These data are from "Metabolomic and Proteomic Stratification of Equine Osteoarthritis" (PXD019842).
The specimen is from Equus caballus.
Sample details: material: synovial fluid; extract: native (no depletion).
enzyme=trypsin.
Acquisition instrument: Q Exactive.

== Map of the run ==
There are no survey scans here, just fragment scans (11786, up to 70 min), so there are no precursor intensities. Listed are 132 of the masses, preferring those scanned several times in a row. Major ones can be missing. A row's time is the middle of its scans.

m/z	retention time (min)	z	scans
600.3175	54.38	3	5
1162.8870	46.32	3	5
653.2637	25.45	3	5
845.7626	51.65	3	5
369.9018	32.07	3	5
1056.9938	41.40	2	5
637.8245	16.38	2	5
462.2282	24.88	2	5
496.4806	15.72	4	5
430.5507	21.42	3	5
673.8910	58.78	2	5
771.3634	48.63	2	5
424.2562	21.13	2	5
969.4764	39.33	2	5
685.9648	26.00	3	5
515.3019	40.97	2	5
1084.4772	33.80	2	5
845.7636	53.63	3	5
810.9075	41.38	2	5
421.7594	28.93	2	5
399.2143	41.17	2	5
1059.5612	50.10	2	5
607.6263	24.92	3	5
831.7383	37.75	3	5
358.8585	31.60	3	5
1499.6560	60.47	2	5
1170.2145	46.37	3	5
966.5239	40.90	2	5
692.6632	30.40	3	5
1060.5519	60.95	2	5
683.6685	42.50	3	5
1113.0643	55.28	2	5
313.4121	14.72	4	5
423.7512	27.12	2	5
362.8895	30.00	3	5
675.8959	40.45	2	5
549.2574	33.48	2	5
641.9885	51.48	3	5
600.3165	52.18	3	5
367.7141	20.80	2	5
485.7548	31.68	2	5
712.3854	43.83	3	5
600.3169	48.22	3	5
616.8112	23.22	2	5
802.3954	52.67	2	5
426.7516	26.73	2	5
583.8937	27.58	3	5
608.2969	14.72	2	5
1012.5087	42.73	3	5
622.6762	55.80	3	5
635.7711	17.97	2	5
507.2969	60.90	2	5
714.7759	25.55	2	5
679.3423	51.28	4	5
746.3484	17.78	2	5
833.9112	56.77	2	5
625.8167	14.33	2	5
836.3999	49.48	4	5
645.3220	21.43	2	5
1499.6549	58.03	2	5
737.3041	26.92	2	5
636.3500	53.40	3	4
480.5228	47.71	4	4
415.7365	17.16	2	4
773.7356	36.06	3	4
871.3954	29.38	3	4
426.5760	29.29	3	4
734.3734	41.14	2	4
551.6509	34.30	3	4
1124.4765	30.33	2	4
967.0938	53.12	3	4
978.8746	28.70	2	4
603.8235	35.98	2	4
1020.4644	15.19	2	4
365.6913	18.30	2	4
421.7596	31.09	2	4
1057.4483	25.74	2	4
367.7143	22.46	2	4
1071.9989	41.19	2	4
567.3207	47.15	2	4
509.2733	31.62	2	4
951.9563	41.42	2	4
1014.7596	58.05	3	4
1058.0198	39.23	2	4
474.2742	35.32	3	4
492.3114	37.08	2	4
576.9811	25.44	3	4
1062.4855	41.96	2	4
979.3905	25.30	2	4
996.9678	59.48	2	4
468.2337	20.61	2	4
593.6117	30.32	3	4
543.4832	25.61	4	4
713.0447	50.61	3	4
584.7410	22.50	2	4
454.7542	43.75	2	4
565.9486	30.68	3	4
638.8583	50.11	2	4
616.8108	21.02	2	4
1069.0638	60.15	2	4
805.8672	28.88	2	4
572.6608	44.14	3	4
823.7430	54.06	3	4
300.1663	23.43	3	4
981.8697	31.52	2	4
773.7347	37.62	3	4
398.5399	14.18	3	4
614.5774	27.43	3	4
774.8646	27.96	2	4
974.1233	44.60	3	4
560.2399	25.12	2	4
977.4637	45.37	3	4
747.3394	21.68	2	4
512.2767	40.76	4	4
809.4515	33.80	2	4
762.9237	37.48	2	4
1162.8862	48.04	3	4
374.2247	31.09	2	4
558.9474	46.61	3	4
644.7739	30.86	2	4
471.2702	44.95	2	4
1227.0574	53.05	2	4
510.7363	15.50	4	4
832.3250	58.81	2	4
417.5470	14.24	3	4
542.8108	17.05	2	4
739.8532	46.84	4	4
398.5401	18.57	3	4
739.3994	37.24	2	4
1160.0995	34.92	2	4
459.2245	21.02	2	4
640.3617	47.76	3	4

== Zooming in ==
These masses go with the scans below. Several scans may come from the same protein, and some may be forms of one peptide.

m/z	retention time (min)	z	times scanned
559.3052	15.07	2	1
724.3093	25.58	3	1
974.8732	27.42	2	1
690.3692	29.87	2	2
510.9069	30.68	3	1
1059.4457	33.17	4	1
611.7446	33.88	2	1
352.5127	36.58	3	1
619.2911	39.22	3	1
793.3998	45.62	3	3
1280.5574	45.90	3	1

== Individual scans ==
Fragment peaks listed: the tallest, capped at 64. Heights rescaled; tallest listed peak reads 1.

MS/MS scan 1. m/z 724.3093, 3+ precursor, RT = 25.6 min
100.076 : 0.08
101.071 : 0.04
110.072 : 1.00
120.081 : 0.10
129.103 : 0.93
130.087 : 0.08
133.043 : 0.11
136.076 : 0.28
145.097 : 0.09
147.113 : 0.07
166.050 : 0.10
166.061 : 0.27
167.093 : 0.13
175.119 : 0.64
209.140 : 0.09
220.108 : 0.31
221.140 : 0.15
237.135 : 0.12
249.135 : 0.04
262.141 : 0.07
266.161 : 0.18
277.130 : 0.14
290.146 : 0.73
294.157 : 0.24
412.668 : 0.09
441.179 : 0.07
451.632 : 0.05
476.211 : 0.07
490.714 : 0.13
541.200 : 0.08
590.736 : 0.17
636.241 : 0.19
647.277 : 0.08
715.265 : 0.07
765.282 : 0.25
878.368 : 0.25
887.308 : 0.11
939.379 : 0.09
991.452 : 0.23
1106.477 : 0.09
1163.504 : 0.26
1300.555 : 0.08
Leading candidate: VH[+57.0215]KEC[+57.0215]C[+57.0215]HGDLLEC[+57.0215]ADDR [tentative]; or [+57.0215]-VHKEC[+57.0215]C[+57.0215]HGDLLEC[+57.0215]ADDR [doubtful]
The fragments leave the site open.
From: Albumin (ALB, P35747), if the peptide is right
Peaks accounted for (first sequence):
m/z 110.072: immonium H
m/z 290.146: y2
m/z 175.119: y1
m/z 1163.504: y10
m/z 878.368: y7
m/z 765.282: y6
m/z 294.157: b2
m/z 991.452: y8
m/z 636.241: y5
m/z 266.161: a2
m/z 590.736: b9^2
m/z 133.043: immonium C(cam)
m/z 939.379: y15^2
m/z 1106.477: y9
m/z 647.277: b10^2
m/z 1300.555: y11
m/z 476.211: y4

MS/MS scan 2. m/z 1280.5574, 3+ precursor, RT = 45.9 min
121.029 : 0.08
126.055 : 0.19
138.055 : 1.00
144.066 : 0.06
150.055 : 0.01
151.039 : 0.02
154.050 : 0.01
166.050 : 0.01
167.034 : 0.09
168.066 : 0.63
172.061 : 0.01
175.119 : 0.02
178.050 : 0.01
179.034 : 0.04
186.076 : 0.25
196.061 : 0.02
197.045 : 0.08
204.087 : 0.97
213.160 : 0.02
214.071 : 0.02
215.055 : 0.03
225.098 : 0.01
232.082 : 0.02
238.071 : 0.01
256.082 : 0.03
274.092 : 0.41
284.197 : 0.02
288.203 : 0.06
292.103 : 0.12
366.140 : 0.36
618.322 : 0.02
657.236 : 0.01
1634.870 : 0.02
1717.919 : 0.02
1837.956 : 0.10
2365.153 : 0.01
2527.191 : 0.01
Leading candidate: VLAITYLN[+2204.7724]ESQDLR [fairly confident]
From: Histidine-rich glycoprotein (hrg, A0A915VF08)
Peaks accounted for:
m/z 138.055: HexNAc fragment oxonium
m/z 204.087: HexNAc oxonium
m/z 168.066: HexNAc-2H2O oxonium
m/z 274.092: NeuAc-H2O oxonium
m/z 366.140: HexHexNAc oxonium
m/z 186.076: HexNAc-H2O oxonium
m/z 292.103: NeuAc oxonium
m/z 1837.956: Y1
m/z 288.203: y2
m/z 144.066: HexNAc fragment oxonium
m/z 213.160: b2
m/z 1634.870: Y0
m/z 175.119: y1
m/z 284.197: b3
m/z 618.322: y5
m/z 657.236: HexHexNAcNeuAc oxonium
m/z 2365.153: Y4
m/z 2527.191: Y5

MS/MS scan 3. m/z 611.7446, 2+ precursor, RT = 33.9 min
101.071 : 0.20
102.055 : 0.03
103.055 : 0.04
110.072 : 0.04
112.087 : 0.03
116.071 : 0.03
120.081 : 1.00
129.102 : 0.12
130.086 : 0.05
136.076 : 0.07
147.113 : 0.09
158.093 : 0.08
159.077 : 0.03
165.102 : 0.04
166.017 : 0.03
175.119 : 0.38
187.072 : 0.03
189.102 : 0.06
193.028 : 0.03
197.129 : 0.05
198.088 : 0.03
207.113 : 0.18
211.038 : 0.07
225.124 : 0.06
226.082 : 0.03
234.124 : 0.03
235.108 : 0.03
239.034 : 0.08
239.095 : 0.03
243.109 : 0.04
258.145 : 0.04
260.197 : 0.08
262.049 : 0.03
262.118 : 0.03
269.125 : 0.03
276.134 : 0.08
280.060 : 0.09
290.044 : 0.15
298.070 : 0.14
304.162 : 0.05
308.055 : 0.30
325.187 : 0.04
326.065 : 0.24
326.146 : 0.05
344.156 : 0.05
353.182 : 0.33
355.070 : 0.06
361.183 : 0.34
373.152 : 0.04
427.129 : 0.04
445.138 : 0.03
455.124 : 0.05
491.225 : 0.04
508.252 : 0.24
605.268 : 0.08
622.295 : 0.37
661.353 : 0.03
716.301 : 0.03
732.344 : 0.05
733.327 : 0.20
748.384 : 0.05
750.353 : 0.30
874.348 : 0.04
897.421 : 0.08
Leading candidate: C[+47.9847]SSFQNFGER [fairly confident]
From: Albumin (ALB, P35747)
Peaks accounted for:
m/z 120.081: immonium F
m/z 175.119: y1
m/z 622.295: y5
m/z 361.183: y3
m/z 750.353: y6
m/z 308.055: b3-18
m/z 326.065: b3
m/z 508.252: y4
m/z 101.071: immonium Q
m/z 733.327: y6-17
m/z 207.113: internal-SF-28
m/z 298.070: a3
m/z 605.268: y5-17
m/z 897.421: y7
m/z 239.034: b2
m/z 276.134: internal-FQ
m/z 158.093: y1-17
m/z 211.038: a2
m/z 304.162: y2
m/z 344.156: y3-17
m/z 455.124: b4-18
m/z 732.344: y6-18
m/z 491.225: y4-17
m/z 243.109: internal-QN
m/z 235.108: internal-SF
m/z 187.072: internal-GE
m/z 262.118: internal-NF
m/z 112.087: immonium R-17
m/z 159.077: internal-GE-28
m/z 102.055: immonium E
m/z 234.124: internal-NF-28

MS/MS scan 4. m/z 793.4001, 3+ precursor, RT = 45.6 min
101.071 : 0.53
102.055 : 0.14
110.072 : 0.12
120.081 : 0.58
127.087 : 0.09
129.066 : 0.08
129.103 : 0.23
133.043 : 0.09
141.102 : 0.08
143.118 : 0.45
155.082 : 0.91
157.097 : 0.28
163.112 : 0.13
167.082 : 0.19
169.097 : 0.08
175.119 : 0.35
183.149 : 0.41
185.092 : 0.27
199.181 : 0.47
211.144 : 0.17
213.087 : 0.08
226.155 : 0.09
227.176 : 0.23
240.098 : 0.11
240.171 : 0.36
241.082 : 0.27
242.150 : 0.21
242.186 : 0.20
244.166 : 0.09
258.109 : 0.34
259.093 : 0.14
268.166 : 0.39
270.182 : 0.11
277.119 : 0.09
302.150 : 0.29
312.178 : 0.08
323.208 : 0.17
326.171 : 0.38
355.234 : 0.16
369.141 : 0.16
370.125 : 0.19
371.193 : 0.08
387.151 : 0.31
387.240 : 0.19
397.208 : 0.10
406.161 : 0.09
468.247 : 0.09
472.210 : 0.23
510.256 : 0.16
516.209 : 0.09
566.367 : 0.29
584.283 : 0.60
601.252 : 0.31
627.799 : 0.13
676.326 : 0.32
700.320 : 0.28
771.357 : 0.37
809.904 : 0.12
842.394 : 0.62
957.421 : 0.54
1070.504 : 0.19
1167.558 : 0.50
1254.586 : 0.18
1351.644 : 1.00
Leading candidate: LLQEEFPGIPSPLDAAVEC[+57.0215]HR [confident]
From: Hemopexin (HPX, F6X1I8)
Peaks accounted for:
m/z 1351.644: y12
m/z 155.082: internal-PG
m/z 842.394: y7
m/z 584.283: y10^2
m/z 120.081: immonium F
m/z 957.421: y8
m/z 101.071: immonium Q
m/z 1167.558: y10
m/z 199.181: a2
m/z 183.149: internal-IP-28
m/z 268.166: internal-PGI
m/z 326.171: internal-PLD
m/z 771.357: y6
m/z 175.119: y1
m/z 258.109: internal-QE
m/z 676.326: y12^2
m/z 601.252: y4
m/z 387.151: internal-QEE
m/z 302.150: internal-FPG
m/z 157.097: internal-PS-28
m/z 700.320: y5
m/z 185.092: internal-PS
m/z 241.082: internal-EE-18
m/z 472.210: y3
m/z 227.176: b2
m/z 242.150: internal-LQ
m/z 167.082: internal-PS-18
m/z 1070.504: y9
m/z 1254.586: y11
m/z 211.144: internal-IP
m/z 510.256: internal-PSPLD
m/z 355.234: b3
m/z 369.141: internal-QEE-18
m/z 102.055: immonium E
m/z 259.093: internal-EE
m/z 627.799: y11^2
m/z 809.904: y15^2
m/z 110.072: immonium H
m/z 240.098: internal-QE-18
m/z 397.208: internal-PLDA
m/z 133.043: immonium C(cam)
m/z 406.161: internal-EEF
m/z 277.119: internal-EF
m/z 468.247: internal-PLDAA
m/z 127.087: internal-PG-28
m/z 371.193: internal-LQE
m/z 312.178: y2

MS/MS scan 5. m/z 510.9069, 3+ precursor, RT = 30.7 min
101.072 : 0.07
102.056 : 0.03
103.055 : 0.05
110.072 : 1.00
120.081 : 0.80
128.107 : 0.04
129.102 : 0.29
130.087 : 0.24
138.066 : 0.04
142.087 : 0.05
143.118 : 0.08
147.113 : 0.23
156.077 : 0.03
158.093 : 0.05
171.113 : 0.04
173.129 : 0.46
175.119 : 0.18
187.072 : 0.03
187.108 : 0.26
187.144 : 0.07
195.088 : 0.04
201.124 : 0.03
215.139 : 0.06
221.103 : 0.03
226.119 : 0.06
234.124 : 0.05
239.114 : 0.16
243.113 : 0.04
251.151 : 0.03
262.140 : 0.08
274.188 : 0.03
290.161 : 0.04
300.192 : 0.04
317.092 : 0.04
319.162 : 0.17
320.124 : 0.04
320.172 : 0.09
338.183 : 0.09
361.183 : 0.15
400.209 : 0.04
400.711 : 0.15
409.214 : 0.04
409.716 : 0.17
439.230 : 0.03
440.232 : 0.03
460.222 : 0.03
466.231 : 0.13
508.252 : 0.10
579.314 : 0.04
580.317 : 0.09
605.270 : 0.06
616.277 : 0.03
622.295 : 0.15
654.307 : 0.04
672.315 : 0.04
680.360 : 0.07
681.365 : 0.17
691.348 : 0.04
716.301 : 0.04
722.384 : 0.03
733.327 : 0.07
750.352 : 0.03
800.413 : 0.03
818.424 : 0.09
Against scan 3, the neutral mass is about 308.22 Da heavier. Recurring here: that scan's y1, y3, y4, y5 and y6.
Leading candidate: LK[+58.0055]C[+57.0215]SSFQNFGER [leaning]
From: Albumin (ALB, P35747), if the peptide is right
Peaks accounted for:
m/z 120.081: immonium F
m/z 175.119: y1
m/z 622.295: y5
m/z 361.183: y3
m/z 508.252: y4
m/z 733.327: y6-17
m/z 101.072: immonium Q
m/z 605.270: y5-17
m/z 158.093: y1-17
m/z 142.087: b2-17^2
m/z 300.192: b2
m/z 750.352: y6
m/z 102.056: immonium E
m/z 460.222: b3
m/z 616.277: b5-18

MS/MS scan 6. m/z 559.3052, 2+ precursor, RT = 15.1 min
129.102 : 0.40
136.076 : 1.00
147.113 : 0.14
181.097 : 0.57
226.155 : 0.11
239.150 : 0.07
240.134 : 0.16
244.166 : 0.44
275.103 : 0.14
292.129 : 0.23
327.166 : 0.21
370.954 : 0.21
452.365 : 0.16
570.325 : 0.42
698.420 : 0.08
Leading candidate: YQQKPGTAPK [confident]
From: a variant or close relative of Immmunoglobulin lambda light chain variable region (IGL, A0A0A1E6K4)
Peaks accounted for:
m/z 136.076: immonium Y
m/z 244.166: y2
m/z 570.325: y6
m/z 129.102: y1-18
m/z 292.129: b2
m/z 327.166: internal-PGTA
m/z 275.103: b2-17
m/z 147.113: y1
m/z 226.155: y2-18
m/z 698.420: y7

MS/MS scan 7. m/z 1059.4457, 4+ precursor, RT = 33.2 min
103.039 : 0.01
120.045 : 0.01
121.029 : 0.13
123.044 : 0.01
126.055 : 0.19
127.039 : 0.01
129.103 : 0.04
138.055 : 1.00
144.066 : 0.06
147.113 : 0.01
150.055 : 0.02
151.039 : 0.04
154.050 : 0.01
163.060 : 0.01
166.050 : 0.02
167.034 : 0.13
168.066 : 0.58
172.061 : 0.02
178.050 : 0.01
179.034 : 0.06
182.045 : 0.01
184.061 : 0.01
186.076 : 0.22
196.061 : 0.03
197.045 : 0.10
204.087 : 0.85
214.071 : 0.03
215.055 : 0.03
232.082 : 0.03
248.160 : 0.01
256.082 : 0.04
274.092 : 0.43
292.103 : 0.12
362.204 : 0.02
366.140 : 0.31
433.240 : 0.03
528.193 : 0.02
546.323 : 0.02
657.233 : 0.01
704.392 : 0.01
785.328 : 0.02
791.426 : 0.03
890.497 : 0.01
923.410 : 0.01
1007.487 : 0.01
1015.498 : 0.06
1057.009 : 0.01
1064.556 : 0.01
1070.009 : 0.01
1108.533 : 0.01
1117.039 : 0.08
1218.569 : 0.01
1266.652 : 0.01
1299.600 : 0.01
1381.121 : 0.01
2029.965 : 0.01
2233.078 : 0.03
Leading candidate: VKDFN[+2204.7724]C[+57.0215]TTSSVSSALANTK [fairly confident]
From: Histidine-rich glycoprotein (hrg, A0A915VF08)
Peaks accounted for:
m/z 138.055: HexNAc fragment oxonium
m/z 204.087: HexNAc oxonium
m/z 168.066: HexNAc-2H2O oxonium
m/z 274.092: NeuAc-H2O oxonium
m/z 366.140: HexHexNAc oxonium
m/z 186.076: HexNAc-H2O oxonium
m/z 292.103: NeuAc oxonium
m/z 1117.039: Y1^2
m/z 1015.498: Y0^2
m/z 144.066: HexNAc fragment oxonium
m/z 129.103: y1-18
m/z 791.426: y8
m/z 433.240: y4
m/z 2233.078: Y1
m/z 362.204: y3
m/z 546.323: y5
m/z 528.193: Hex2HexNAc oxonium
m/z 657.233: HexHexNAcNeuAc oxonium
m/z 1218.569: Y2^2
m/z 147.113: y1
m/z 1064.556: y11
m/z 248.160: y2
m/z 1299.600: Y3^2
m/z 1266.652: y13
m/z 890.497: y9
m/z 704.392: y7

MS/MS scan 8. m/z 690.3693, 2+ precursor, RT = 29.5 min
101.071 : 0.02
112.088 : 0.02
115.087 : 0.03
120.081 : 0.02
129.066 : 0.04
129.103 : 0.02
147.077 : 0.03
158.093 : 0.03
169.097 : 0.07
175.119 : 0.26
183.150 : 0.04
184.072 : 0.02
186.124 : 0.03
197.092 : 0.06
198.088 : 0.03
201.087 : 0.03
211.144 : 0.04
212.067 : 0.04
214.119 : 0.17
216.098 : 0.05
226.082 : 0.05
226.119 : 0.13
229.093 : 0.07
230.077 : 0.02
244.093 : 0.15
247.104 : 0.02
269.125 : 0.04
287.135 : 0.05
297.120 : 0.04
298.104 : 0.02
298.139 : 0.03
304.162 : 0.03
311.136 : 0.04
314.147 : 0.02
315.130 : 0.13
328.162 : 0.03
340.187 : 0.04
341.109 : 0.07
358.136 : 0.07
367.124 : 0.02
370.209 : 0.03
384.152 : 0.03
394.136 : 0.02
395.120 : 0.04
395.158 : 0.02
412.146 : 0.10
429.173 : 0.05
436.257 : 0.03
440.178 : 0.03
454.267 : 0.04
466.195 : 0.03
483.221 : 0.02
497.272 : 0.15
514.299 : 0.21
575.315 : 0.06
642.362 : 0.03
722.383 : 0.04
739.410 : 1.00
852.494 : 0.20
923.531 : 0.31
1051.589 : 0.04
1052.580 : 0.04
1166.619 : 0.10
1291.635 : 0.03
Leading candidate: VNNQ[+0.9840]ALPQPIER [fairly confident]
From: Immunoglobulin heavy constant mu (IGHM, A0A3Q2I9S7)
Peaks accounted for:
m/z 739.410: y6
m/z 923.531: y8
m/z 175.119: y1
m/z 514.299: y4
m/z 852.494: y7
m/z 214.119: b2
m/z 244.093: internal-NQ[+0.9840]
m/z 497.272: y4-17
m/z 226.119: internal-PQ
m/z 315.130: internal-NQ[+0.9840]A
m/z 1166.619: y10
m/z 358.136: internal-NNQ[+0.9840]
m/z 229.093: internal-NN
m/z 197.092: b2-17
m/z 287.135: y2-17
m/z 429.173: internal-NNQ[+0.9840]A
m/z 216.098: internal-NQ[+0.9840]-28
m/z 211.144: internal-LP
m/z 1052.580: y9
m/z 722.383: y6-17
m/z 311.136: b3-17
m/z 183.150: internal-LP-28
m/z 340.187: internal-PIE
m/z 328.162: b3
m/z 201.087: internal-Q[+0.9840]A
m/z 304.162: y2
m/z 186.124: a2
m/z 642.362: y5
m/z 436.257: internal-LPQP
m/z 370.209: y6^2
m/z 158.093: y1-17
m/z 440.178: b4-17
m/z 101.071: immonium Q
m/z 112.088: immonium R-17

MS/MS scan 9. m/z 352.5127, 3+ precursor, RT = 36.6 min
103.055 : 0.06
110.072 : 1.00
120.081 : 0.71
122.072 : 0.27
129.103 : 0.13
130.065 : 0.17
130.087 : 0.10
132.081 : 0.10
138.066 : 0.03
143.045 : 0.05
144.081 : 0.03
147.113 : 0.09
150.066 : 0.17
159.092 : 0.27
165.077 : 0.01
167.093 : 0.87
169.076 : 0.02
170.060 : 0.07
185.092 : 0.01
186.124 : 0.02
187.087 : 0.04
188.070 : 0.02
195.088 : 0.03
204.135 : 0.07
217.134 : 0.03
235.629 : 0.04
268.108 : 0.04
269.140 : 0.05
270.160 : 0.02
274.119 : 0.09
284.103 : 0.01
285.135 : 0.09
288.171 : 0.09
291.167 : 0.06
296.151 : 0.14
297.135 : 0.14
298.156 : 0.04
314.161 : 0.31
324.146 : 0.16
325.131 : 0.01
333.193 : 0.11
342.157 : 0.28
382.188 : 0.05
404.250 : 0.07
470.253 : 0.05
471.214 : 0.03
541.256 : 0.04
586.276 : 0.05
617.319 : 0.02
Leading candidate: [+57.0215]-HFPFHWK [tentative]; or H[+57.0215]FPFHWK [tentative]
The fragments leave the site open.
From: Histidine-rich glycoprotein (hrg, A0A915VF08)
Peaks accounted for (first sequence):
m/z 110.072: immonium H
m/z 167.093: a1
m/z 120.081: immonium F
m/z 314.161: a2
m/z 342.157: b2
m/z 159.092: immonium W
m/z 324.146: b2-18
m/z 129.103: y1-18
m/z 333.193: y2
m/z 130.087: y1-17
m/z 285.135: internal-FH
m/z 147.113: y1
m/z 470.253: y3
m/z 586.276: b4
m/z 382.188: internal-PFH
m/z 235.629: y3^2
m/z 195.088: b1
m/z 471.214: internal-FHW
m/z 617.319: y4

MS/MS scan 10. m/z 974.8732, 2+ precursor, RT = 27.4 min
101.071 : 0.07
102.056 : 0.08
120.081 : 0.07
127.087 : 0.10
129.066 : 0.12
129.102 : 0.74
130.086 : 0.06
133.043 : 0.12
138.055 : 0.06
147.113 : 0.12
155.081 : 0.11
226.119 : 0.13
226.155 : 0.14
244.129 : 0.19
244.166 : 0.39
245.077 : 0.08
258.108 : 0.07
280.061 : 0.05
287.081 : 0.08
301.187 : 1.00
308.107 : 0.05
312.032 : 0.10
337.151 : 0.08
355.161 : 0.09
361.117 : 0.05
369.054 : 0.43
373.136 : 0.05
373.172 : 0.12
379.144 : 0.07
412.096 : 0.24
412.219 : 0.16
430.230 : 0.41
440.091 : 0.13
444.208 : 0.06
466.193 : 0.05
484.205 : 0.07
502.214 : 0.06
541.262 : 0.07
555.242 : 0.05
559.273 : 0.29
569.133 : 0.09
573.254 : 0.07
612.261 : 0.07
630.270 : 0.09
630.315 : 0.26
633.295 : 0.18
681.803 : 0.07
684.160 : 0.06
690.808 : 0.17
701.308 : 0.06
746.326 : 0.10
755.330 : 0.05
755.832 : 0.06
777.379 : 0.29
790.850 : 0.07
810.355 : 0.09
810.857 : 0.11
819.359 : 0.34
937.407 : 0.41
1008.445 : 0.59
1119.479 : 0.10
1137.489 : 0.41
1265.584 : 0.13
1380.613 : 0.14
Leading candidate: C[+47.9847]C[+57.0215]GAEDKEAC[+57.0215]FAEEGPK [fairly confident]
From: a variant or close relative of Albumin (ALB, P35747)
Peaks accounted for:
m/z 301.187: y3
m/z 129.102: y1-18
m/z 1008.445: y9
m/z 369.054: b3
m/z 937.407: y8
m/z 1137.489: y10
m/z 430.230: y4
m/z 244.166: y2
m/z 819.359: y15^2
m/z 777.379: y7
m/z 559.273: y5
m/z 630.315: y6
m/z 412.096: a4
m/z 244.129: internal-DK
m/z 633.295: y11^2
m/z 690.808: y12^2
m/z 412.219: y4-18
m/z 1380.613: y12
m/z 226.155: y2-18
m/z 1265.584: y11
m/z 440.091: b4
m/z 129.066: internal-GA
m/z 147.113: y1
m/z 133.043: immonium C(cam)
m/z 373.172: internal-EDK
m/z 155.081: internal-GP
m/z 810.857: y15-18^2+i
m/z 1119.479: y10-18
m/z 746.326: y13-18^2
m/z 127.087: internal-GP-28
m/z 312.032: b2
m/z 355.161: internal-EDK-18
m/z 569.133: b5
m/z 810.355: y15-18^2
m/z 102.056: immonium E
m/z 245.077: internal-ED
m/z 790.850: y14^2
m/z 379.144: internal-AC[+57.0215]F
m/z 541.262: y5-18
m/z 120.081: immonium F
m/z 101.071: internal-GA-28
m/z 258.108: internal-GAE
m/z 681.803: y12-18^2
m/z 684.160: b6
m/z 130.086: y1-17
m/z 502.214: internal-EDKE
m/z 444.208: internal-AEDK
m/z 755.832: y13^2+i
m/z 755.330: y13^2
m/z 373.136: internal-GAED
m/z 361.117: internal-EAC[+57.0215]
m/z 308.107: internal-C[+57.0215]F

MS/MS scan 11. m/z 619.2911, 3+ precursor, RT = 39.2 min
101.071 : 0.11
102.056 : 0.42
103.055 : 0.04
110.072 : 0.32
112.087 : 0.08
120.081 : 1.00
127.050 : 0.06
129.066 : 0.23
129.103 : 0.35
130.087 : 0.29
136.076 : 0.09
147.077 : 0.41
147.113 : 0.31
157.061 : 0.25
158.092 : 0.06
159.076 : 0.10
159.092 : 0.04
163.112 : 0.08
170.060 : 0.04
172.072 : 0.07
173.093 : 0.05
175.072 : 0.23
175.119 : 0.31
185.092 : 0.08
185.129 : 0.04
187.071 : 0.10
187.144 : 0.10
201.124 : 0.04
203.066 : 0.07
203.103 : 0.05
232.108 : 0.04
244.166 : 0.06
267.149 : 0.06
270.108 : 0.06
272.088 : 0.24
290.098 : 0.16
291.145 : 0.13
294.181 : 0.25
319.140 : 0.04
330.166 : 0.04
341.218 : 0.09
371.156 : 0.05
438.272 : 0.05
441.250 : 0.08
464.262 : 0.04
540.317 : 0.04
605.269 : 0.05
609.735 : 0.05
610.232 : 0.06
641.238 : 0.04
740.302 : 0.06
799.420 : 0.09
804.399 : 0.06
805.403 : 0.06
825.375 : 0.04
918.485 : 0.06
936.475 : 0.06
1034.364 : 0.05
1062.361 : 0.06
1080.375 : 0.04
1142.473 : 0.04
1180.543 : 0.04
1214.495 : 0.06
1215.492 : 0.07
Leading candidate: SSDATTLDEHGAMVFFK [confident]
From: Hemopexin (HPX, F6X1I8)
Peaks accounted for:
m/z 120.081: immonium F
m/z 102.056: immonium E
m/z 147.077: a2
m/z 129.103: y1-18
m/z 110.072: immonium H
m/z 147.113: y1
m/z 130.087: y1-17
m/z 157.061: b2-18
m/z 294.181: y2
m/z 272.088: b3-18
m/z 175.072: b2
m/z 129.066: internal-GA
m/z 290.098: b3
m/z 101.071: internal-GA-28
m/z 159.076: internal-DA-28
m/z 187.071: internal-DA
m/z 799.420: y7
m/z 441.250: y3
m/z 185.092: internal-TT-18
m/z 203.066: internal-SD
m/z 936.475: y8
m/z 203.103: internal-TT
m/z 173.093: internal-AT
m/z 540.317: y4
m/z 1180.543: y10
m/z 330.166: internal-TLD

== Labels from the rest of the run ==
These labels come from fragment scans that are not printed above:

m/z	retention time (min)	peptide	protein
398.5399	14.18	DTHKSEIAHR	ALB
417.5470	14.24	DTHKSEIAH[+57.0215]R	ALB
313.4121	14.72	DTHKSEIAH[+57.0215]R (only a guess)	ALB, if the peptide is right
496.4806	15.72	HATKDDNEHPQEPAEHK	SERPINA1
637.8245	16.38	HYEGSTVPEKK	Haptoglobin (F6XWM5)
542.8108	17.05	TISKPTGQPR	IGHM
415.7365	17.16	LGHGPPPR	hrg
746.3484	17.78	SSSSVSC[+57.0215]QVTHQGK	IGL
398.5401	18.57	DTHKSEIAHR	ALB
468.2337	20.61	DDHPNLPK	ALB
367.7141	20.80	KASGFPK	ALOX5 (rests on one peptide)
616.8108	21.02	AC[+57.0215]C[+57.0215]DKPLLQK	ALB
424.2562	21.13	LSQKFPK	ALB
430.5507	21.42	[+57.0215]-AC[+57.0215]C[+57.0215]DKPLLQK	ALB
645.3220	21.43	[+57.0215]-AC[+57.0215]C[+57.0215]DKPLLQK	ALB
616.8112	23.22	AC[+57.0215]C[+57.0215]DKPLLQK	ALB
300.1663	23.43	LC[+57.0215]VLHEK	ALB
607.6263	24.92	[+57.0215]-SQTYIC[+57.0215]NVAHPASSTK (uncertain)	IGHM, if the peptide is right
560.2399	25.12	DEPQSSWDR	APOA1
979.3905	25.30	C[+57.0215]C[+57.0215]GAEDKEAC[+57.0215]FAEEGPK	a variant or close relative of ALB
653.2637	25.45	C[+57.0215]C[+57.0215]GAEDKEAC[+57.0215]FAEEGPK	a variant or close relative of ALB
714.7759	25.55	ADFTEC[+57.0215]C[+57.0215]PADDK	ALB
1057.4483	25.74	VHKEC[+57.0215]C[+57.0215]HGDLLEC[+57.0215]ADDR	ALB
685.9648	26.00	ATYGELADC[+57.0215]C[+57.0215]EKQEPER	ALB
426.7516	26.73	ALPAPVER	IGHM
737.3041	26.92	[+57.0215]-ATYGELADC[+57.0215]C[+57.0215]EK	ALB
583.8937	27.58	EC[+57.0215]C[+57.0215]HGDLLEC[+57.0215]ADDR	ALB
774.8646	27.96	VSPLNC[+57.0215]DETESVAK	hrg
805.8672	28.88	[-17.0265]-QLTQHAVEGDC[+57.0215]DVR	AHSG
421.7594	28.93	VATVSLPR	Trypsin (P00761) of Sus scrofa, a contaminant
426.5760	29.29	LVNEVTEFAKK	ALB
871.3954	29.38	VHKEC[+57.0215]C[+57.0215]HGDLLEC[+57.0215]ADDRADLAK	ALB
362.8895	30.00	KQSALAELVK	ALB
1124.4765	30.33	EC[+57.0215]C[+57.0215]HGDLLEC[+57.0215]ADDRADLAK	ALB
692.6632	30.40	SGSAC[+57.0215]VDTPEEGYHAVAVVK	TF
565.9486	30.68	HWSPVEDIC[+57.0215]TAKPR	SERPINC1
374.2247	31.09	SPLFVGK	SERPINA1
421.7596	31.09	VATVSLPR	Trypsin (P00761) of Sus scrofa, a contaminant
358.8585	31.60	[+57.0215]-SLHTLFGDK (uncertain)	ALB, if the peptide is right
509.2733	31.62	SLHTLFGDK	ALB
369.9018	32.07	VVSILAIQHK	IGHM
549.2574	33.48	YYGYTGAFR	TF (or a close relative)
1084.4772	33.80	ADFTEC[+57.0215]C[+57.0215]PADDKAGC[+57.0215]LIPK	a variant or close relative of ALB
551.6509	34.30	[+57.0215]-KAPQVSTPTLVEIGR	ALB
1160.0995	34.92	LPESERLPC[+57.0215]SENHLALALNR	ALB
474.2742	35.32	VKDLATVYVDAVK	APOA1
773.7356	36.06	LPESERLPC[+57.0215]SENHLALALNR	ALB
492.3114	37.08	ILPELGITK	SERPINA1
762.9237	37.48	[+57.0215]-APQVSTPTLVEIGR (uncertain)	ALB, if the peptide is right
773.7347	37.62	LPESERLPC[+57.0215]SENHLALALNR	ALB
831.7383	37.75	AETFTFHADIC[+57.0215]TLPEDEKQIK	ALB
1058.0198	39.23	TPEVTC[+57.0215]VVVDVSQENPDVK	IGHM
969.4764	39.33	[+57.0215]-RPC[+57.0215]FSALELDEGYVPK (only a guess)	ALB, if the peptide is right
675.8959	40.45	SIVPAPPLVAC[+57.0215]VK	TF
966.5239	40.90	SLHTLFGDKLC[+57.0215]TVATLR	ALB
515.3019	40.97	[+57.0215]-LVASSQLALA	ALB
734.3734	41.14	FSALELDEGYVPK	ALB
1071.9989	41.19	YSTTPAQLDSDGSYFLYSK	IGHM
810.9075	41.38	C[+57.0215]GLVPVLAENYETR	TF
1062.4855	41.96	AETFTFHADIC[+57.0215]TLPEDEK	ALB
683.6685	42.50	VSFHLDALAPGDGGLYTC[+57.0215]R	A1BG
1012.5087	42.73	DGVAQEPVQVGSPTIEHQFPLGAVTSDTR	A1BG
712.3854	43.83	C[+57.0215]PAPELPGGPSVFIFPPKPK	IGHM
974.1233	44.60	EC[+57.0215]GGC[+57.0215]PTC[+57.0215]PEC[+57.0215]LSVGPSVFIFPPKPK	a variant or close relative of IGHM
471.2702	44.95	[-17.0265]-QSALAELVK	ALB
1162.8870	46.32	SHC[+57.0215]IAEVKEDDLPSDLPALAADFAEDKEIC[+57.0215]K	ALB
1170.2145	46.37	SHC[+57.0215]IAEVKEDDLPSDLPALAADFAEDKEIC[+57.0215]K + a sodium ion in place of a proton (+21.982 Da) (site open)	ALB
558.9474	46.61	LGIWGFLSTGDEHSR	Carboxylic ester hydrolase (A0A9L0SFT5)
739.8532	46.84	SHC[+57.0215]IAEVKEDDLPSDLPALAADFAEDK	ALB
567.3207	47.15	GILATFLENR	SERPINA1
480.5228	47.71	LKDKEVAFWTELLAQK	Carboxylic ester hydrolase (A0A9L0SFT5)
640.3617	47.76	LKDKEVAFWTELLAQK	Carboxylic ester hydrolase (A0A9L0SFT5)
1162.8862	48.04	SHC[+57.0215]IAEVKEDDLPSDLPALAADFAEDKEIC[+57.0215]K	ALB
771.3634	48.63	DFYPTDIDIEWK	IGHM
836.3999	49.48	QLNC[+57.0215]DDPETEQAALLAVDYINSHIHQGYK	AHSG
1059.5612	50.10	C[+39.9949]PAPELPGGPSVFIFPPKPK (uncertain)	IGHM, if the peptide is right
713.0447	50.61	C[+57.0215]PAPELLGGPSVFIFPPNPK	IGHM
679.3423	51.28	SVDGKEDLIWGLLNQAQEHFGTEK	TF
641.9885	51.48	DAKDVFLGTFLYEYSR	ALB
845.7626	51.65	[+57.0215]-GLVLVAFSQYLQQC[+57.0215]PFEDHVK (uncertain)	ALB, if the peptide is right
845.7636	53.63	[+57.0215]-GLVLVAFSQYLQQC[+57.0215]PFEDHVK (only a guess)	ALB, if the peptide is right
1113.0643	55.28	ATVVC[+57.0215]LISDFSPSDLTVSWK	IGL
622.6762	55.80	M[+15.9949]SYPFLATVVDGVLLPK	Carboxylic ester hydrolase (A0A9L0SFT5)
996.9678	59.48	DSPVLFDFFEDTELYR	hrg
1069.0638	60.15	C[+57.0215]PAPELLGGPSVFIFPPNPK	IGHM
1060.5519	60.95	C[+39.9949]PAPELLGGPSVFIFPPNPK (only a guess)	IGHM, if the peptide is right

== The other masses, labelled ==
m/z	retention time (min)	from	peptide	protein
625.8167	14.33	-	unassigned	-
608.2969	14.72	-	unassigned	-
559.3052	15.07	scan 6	YQQKPGTAPK	a variant or close relative of IGL
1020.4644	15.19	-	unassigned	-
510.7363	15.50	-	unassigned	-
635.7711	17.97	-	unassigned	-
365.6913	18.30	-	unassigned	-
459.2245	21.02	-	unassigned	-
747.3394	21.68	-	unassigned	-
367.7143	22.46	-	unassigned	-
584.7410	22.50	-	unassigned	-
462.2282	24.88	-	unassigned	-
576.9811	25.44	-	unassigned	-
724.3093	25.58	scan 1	VH[+57.0215]KEC[+57.0215]C[+57.0215]HGDLLEC[+57.0215]ADDR (only a guess)	ALB, if the peptide is right
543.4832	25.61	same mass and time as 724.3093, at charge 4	VH[+57.0215]KEC[+57.0215]C[+57.0215]HGDLLEC[+57.0215]ADDR (only a guess)	ALB, if the peptide is right
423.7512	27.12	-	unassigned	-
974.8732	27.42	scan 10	C[+47.9847]C[+57.0215]GAEDKEAC[+57.0215]FAEEGPK	a variant or close relative of ALB
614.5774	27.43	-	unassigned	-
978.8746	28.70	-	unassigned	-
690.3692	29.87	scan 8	VNNQ[+0.9840]ALPQPIER	IGHM
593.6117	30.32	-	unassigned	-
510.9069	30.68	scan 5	LK[+58.0055]C[+57.0215]SSFQNFGER (uncertain)	ALB, if the peptide is right
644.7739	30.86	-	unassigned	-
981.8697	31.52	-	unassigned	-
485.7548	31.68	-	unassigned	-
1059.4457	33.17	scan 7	VKDFN[+2204.7724]C[+57.0215]TTSSVSSALANTK	hrg
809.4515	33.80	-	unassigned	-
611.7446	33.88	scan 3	C[+47.9847]SSFQNFGER	ALB
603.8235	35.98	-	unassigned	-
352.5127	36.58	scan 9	[+57.0215]-HFPFHWK (site uncertain)	hrg
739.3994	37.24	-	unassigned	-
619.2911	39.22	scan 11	SSDATTLDEHGAMVFFK	HPX
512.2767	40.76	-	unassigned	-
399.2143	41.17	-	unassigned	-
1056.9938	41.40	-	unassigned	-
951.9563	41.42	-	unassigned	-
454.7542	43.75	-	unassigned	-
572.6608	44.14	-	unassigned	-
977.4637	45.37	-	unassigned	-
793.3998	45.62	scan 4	LLQEEFPGIPSPLDAAVEC[+57.0215]HR	HPX
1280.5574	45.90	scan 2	VLAITYLN[+2204.7724]ESQDLR	hrg
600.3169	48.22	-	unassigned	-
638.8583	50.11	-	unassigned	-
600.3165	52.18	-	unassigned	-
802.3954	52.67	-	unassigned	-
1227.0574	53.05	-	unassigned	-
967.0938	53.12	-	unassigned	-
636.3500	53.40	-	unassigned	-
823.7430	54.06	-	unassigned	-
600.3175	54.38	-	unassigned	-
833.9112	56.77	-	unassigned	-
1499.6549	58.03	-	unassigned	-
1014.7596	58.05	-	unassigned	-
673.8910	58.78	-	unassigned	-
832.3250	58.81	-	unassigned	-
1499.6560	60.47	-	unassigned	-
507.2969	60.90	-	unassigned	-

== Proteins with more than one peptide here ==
- Scans 2, 7 and 9: 3 peptides of Histidine-rich glycoprotein (hrg, A0A915VF08). These scans cover residues 110-142 and 431-437 of its 509 residues.
- Scans 3 and 10: 2 peptides of Albumin (ALB, P35747) or of its close relatives. Scans 1 and 5 may belong here too.
- Scans 4 and 11: 2 peptides of Hemopexin (HPX, F6X1I8). These scans cover residues 57-73 and 133-153 of its 462 residues.